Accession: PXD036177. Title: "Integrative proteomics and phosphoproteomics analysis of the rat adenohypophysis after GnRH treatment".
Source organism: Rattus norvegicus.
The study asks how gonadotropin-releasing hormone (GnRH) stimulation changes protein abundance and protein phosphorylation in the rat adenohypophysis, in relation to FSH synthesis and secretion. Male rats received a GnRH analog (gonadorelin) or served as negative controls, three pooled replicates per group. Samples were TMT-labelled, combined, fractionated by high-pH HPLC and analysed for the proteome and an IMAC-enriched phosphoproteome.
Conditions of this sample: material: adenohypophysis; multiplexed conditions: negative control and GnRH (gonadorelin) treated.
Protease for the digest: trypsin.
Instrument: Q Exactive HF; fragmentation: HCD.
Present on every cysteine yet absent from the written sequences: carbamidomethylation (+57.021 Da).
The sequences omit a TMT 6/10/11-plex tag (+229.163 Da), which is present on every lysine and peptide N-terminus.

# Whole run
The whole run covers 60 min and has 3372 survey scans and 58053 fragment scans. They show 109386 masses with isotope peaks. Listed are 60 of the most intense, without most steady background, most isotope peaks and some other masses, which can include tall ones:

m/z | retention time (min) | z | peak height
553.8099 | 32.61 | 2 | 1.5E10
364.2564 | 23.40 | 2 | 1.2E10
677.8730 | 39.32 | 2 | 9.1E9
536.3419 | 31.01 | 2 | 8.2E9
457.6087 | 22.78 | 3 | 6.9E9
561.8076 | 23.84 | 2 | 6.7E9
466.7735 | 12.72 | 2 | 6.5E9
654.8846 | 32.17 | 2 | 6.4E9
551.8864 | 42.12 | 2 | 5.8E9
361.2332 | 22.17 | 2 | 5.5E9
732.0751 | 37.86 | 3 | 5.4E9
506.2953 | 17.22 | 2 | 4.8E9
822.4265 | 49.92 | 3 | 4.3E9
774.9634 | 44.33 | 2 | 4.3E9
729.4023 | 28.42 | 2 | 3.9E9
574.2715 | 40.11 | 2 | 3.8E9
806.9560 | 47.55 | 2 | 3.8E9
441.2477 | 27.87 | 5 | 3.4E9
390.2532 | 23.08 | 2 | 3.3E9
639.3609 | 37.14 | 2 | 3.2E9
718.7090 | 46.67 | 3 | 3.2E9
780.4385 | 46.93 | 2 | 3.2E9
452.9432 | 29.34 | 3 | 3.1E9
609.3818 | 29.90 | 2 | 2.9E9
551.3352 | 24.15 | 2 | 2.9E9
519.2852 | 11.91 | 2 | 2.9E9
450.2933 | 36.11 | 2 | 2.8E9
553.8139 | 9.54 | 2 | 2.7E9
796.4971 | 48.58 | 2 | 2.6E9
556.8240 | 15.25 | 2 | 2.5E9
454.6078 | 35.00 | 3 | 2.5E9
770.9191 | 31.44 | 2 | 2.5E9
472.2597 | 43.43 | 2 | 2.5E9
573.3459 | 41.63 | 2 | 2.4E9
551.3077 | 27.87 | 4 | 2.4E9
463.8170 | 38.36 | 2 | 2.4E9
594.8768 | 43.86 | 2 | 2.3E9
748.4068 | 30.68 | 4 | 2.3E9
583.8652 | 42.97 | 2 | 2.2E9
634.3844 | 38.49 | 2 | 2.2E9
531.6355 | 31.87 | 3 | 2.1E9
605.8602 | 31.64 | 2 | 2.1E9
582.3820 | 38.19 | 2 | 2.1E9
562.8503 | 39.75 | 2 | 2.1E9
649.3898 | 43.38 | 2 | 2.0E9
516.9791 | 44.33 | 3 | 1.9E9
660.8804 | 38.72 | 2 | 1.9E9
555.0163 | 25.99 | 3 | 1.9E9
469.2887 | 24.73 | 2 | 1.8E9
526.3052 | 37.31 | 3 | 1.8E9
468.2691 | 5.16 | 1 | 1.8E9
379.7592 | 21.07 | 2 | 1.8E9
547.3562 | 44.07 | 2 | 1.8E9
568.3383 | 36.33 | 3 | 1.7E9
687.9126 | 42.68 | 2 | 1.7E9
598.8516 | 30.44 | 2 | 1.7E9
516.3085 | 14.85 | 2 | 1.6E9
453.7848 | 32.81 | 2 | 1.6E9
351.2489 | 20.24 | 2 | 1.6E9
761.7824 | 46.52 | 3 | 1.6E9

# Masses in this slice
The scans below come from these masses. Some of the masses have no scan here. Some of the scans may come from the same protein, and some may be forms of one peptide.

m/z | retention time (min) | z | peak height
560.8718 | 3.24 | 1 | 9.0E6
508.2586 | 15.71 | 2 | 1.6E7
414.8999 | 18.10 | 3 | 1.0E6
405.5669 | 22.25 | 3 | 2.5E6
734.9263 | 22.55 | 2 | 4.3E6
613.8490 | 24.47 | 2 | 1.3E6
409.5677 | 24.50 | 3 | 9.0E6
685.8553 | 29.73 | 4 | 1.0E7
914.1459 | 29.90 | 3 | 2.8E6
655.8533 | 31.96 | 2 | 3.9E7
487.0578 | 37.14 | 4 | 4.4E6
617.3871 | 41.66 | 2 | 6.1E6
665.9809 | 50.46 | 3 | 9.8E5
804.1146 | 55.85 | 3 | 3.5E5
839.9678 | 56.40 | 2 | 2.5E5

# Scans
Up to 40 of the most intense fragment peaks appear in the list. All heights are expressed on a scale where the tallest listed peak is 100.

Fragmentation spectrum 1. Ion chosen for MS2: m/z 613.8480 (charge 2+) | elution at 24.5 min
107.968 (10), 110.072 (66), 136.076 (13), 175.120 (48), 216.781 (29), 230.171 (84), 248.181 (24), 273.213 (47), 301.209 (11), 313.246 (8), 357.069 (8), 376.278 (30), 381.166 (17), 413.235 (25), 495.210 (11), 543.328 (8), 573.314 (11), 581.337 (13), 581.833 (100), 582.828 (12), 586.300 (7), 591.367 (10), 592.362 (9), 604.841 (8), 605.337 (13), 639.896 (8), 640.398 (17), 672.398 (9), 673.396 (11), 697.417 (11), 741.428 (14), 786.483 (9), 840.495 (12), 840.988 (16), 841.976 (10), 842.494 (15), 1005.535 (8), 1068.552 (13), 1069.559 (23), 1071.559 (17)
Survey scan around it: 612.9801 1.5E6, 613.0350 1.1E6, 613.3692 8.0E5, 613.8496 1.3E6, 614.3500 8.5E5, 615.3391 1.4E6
Rank 1: AMLQLHER (fairly high)
Fragment matches: cleaved tag = 230.171, imm H = 110.072, y1 = 175.120, a1 = 273.213, precursor-NH3++ = 605.337, b4 = 673.396, b1 = 301.209, b5 = 786.483, precursor-H2O++ = 604.841

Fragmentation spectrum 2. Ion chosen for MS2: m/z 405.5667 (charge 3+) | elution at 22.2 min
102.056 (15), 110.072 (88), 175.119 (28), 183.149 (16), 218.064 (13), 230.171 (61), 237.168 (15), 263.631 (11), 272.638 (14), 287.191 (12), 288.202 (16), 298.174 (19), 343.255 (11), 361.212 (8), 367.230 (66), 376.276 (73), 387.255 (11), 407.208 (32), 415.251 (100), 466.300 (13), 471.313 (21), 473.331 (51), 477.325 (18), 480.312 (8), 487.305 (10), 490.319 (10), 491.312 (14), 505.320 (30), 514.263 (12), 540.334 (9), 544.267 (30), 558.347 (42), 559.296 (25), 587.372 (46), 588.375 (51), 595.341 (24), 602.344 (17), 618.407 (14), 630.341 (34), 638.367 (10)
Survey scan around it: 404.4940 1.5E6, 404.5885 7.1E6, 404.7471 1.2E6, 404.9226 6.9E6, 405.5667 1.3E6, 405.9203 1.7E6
Rank 1: LQSIHTMR (high)
Fragment matches: imm H = 110.072, cleaved tag = 230.171, b3 = 558.347, y3 = 407.208, y4 = 544.267, y1 = 175.119, b2 = 471.313, y4++ = 272.638, b1 = 343.255, y4-H2O++ = 263.631, b3-H2O = 540.334

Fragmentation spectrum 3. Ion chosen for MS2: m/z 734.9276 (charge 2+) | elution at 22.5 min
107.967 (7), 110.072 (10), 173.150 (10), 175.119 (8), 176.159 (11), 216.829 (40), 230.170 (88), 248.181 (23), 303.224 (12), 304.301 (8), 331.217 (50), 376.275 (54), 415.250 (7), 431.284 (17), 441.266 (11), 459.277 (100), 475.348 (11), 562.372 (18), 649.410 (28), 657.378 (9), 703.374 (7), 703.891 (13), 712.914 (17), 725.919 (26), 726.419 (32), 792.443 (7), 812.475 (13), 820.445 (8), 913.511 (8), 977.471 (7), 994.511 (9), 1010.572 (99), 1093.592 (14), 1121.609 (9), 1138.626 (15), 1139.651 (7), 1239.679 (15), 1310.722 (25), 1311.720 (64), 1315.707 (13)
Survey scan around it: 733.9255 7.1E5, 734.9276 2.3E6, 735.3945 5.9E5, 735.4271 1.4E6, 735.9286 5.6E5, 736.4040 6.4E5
Rank 1: TQPTYSSVK (high)
Fragment matches: b2 = 459.277, y7 = 1010.572, cleaved tag = 230.170, y1 = 376.275, b1 = 331.217, precursor-NH3++ = 726.419, y4 = 649.410, precursor-H2O++ = 725.919, y3 = 562.372, a2 = 431.284, y8 = 1138.626, b8 = 1093.592, y5 = 812.475, a1 = 303.224, y2 = 475.348, b2-H2O = 441.266, b7 = 994.511, b4 = 657.378, y8-NH3 = 1121.609, b5 = 820.445, y6 = 913.511, b7-NH3 = 977.471, a5 = 792.443

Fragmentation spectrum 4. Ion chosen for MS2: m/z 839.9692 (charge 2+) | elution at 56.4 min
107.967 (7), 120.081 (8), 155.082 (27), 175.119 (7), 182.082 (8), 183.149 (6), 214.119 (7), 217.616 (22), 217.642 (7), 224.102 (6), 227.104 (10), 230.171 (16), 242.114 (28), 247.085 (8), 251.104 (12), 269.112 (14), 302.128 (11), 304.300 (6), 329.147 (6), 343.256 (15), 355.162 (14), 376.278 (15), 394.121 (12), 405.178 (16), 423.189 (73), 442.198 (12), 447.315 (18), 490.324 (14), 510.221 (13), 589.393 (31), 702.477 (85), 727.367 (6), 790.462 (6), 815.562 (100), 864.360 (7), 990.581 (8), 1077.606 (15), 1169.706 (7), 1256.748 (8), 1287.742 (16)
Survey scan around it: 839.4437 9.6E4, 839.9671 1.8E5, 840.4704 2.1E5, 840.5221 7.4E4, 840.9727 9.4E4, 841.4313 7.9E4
Rank 1: LFVLLPEQSPGSY (high)
Fragment matches: b5 = 815.562, b4 = 702.477, y4 = 423.189, b3 = 589.393, internal-SPG = 242.114, internal-PG = 155.082, cleaved tag = 230.171, y4-H2O = 405.178, b1 = 343.256, b2 = 490.324, internal-PEQ = 355.162, y2 = 269.112, y5 = 510.221, internal-PEQS = 442.198, y2-H2O = 251.104, internal-PE = 227.104, imm F = 120.081, b9 = 1256.748, y1 = 182.082, b8 = 1169.706, internal-SPGS = 329.147, internal-SPG-H2O = 224.102

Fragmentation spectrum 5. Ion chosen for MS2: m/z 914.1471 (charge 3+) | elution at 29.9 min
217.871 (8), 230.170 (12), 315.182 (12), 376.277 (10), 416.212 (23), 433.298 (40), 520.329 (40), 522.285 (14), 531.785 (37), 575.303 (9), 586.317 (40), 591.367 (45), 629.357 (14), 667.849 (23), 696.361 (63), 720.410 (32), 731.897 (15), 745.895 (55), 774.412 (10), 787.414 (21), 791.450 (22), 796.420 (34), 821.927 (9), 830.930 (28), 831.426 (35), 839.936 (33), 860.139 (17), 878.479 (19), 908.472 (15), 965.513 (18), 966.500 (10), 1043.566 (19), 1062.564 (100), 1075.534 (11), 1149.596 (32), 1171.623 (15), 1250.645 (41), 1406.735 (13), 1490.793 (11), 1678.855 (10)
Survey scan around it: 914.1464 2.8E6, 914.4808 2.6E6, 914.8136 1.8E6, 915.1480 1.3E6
Rank 1: RQDSDLVQYGVTSPSSAEASGK (high)
Fragment matches: y9 = 1062.564, b10++ = 696.361, b11++ = 745.895, y4 = 591.367, y11 = 1250.645, y2 = 433.298, b8++ = 586.317, y3 = 520.329, y9++ = 531.785, b13-H2O++ M+1 = 831.426, b12++ = 796.420, b13++ = 839.936, y10 = 1149.596, y5 = 720.410, b13-H2O++ = 830.930, b5++ = 416.212, b9++ = 667.849, y6 = 791.450, b12-H2O++ = 787.414, y7 = 878.479, b7 = 1043.566, y8 = 965.513, precursor-NH3+++ = 908.472, b8 = 1171.623, b7++ = 522.285, b3 = 629.357, y13 = 1406.735, b3++ = 315.182, cleaved tag = 230.170, b18++ = 1075.534, b11 = 1490.793, y1 = 376.277, b13 = 1678.855, y10++ = 575.303

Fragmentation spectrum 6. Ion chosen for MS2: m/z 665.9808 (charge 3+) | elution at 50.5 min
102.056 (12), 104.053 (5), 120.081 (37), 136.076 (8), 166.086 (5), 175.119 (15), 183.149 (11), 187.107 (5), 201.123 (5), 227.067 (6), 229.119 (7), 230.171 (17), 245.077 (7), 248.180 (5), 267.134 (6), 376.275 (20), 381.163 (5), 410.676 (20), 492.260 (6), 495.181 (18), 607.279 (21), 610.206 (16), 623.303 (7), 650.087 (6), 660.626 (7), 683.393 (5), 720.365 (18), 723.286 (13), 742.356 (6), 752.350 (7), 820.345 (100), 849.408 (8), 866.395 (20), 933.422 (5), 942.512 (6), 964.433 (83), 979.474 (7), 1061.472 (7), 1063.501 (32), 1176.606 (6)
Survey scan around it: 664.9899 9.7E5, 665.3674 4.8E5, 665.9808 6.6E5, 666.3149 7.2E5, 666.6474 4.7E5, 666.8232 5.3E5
Rank 1: MMDLEDVIPLDCCR (high)
Fragment matches: y6 = 820.345, b6 = 964.433, b7 = 1063.501, b3 = 607.279, y6++ = 410.676, b4 = 720.365, y3 = 495.181, cleaved tag = 230.171, y4 = 610.206, y1 = 175.119, y5 = 723.286, imm E = 102.056, b5 = 849.408, internal-ED = 245.077, internal-DL = 229.119, internal-ED-H2O = 227.067, internal-DL-CO = 201.123, y7 = 933.422, imm M = 104.053

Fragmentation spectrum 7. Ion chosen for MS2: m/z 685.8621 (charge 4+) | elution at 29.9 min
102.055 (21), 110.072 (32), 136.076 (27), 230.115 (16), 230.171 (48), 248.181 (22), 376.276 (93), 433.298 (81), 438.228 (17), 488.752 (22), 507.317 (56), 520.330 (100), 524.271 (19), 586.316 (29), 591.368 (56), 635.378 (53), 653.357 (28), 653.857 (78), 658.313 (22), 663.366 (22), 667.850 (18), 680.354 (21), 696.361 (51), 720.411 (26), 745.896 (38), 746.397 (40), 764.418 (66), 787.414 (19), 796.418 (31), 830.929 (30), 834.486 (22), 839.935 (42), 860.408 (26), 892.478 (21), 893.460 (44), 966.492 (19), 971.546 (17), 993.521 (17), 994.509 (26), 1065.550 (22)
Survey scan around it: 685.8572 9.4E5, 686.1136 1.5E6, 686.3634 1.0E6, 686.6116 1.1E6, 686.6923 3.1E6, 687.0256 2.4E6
The same neutral mass as scan 5, at another charge and at about the same time. Shared peaks include that scan's b11++, b12++, b13++, y1, y2, y3, y4 and y5.
Rank 1: RQDSDLVQYGVTSPSSAEASGK (high)
Fragment matches: y3 = 520.330, y1 = 376.276, y2 = 433.298, y4 = 591.368, b10++ = 696.361, cleaved tag = 230.171, b13++ = 839.935, b11++ M+1 = 746.397, b11++ = 745.896, b12++ = 796.418, b13-H2O++ = 830.929, b8++ = 586.316, imm Y = 136.076, y5 = 720.411, imm E = 102.055, b12-H2O++ = 787.414, b16-H2O++ = 966.492, b9++ = 667.850
Likely interfering peptide: AFTNTETATQEQMK (3+, m/z 686.69): y2 = 507.317, y3 = 635.378, b4 = 663.366, b5 = 764.418, y5 = 892.478, b6 = 893.460, y6 = 993.521, b7 = 994.509, b8 = 1065.550

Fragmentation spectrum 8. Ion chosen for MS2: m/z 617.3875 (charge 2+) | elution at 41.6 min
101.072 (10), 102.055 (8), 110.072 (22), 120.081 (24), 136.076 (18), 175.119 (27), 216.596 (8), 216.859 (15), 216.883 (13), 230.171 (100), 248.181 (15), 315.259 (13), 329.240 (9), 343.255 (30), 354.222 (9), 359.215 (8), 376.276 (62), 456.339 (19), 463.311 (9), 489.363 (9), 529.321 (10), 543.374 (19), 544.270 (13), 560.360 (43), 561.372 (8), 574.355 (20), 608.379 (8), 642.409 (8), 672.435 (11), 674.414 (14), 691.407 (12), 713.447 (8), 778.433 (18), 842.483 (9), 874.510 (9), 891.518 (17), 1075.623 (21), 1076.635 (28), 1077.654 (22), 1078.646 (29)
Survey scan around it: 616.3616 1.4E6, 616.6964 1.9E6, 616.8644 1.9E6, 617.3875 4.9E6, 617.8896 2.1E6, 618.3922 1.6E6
Rank 1: LLSMPSK (high)
Fragment matches: cleaved tag = 230.171, y1 = 376.276, y3 = 560.360, b1 = 343.255, b3 = 543.374, b2 = 456.339, y5 = 778.433, y6 = 891.518, b4 = 674.414, a1 = 315.259, y4 = 691.407, y2 = 463.311, precursor-H2O++ = 608.379

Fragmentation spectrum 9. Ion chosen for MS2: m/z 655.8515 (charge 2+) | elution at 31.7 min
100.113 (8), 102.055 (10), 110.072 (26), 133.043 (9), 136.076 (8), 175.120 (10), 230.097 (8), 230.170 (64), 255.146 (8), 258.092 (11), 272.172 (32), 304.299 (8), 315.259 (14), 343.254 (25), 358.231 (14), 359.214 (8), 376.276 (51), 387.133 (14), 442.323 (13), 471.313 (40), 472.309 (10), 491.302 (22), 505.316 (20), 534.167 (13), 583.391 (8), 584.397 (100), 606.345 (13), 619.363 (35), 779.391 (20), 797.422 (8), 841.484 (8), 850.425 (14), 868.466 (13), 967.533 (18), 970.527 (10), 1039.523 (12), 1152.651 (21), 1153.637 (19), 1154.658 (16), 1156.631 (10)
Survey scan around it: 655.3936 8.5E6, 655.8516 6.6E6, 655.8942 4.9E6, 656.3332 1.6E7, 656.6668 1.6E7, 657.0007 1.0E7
Rank 1: EIFYQEPR (fairly high)
Fragment matches: cleaved tag = 230.170, b3 = 619.363, y2 = 272.172, b6 = 1039.523, y1 = 175.120, imm E = 102.055, b1 = 359.214, imm Y = 136.076, y2-NH3 = 255.146

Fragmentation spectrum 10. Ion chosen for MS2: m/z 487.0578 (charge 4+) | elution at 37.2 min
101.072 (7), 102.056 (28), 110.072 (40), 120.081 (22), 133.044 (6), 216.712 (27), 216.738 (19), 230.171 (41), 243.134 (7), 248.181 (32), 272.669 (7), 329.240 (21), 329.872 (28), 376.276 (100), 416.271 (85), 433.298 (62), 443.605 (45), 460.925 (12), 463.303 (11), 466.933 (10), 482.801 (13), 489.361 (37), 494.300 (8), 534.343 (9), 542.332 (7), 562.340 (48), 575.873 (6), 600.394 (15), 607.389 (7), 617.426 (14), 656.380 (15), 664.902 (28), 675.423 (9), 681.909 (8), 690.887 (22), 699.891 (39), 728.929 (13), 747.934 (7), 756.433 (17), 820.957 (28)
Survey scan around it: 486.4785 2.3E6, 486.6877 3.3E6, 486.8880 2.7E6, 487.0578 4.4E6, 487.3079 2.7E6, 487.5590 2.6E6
Rank 1: RKEDLLDQLK (high)
Fragment matches: y1 = 376.276, b7+++ = 443.605, cleaved tag = 230.171, y2 = 489.361, imm E = 102.056, b7++ = 664.902, b4+++ = 329.872, y3-NH3 = 600.394, y3 = 617.426, precursor-NH3++++ = 482.801, b8++ = 728.929, b4++ = 494.300, b5-NH3++ = 542.332, imm Q = 101.072, b6++ = 607.389

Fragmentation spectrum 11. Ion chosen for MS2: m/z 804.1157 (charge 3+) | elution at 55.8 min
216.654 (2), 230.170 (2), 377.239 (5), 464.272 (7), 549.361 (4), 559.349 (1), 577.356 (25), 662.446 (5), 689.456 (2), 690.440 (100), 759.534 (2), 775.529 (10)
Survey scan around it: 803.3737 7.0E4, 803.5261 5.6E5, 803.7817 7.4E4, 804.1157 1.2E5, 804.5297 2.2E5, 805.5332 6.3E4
Rank 1: YQAGGLSVQDVSTTLTSLLAR via the M+1 peak (low)
Fragment matches: cleaved tag = 230.170, y5 = 559.349

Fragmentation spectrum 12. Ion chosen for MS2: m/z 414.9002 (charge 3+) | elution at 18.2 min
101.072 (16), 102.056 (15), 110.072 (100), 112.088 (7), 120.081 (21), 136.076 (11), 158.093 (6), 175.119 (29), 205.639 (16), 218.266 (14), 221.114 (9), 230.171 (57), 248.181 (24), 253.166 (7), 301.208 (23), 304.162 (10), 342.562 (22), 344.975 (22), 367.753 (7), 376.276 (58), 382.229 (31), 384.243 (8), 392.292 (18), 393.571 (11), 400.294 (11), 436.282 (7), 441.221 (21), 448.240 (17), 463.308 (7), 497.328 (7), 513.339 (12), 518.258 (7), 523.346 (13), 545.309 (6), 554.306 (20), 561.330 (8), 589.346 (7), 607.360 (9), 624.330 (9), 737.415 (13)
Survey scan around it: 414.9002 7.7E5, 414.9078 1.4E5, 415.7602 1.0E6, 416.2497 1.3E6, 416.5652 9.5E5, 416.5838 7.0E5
Rank 1: AM(ox)LQLHER (high)
Fragment matches: imm H = 110.072, cleaved tag = 230.171, y1 = 175.119, b1 = 301.208, y3 = 441.221, y4 = 554.306, b2 = 448.240, imm Q = 101.072, imm E = 102.056, y2 = 304.162, y3++ = 221.114, b2-CH4SO = 384.243, b3 = 561.330, imm R-NH3 = 112.088, b3-CH4SO = 497.328, y1-NH3 = 158.093

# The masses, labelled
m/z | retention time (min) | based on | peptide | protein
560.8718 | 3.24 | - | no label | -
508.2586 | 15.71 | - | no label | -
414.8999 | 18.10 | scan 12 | AM(ox)LQLHER | Ints4
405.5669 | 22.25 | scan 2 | LQSIHTMR | Ints4
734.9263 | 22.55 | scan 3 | TQPTYSSVK | Nkrf
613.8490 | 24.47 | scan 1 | AMLQLHER | Ints4
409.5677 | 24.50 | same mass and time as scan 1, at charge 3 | AMLQLHER | Ints4
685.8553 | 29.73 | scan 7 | RQDSDLVQYGVTSPSSAEASGK | Cbx8
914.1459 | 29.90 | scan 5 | RQDSDLVQYGVTSPSSAEASGK | Cbx8
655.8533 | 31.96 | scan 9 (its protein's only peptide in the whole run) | EIFYQEPR | Prr3 (rests on one peptide)
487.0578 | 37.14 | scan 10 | RKEDLLDQLK | Nkrf
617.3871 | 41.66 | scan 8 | LLSMPSK | Usp47
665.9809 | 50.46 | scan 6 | MMDLEDVIPLDCCR | Usp47
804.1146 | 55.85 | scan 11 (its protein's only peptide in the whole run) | YQAGGLSVQDVSTTLTSLLAR via the M+1 peak (uncertain) | Eppk1, if the peptide is right (rests on one peptide)
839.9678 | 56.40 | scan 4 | LFVLLPEQSPGSY | Usp47

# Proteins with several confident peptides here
- Scans 1, 2 and 12: 2 peptides of Integrator complex subunit 4 (Ints4, A0ABK0M8R3). These scans cover residues 219-226 and 430-437 of its 967 residues.
- Scans 3 and 10: 2 peptides of NF-kappa-B-repressing factor (Nkrf, A0A0U1RRZ3). These scans cover residues 508-516 and 761-770 of its 786 residues.
- Scans 4, 6 and 8: 3 peptides of Ubiquitin carboxyl-terminal hydrolase 47 (Usp47, A0A8I6A571). These scans cover residues 664-677, 793-799 and 844-856 of its 1395 residues.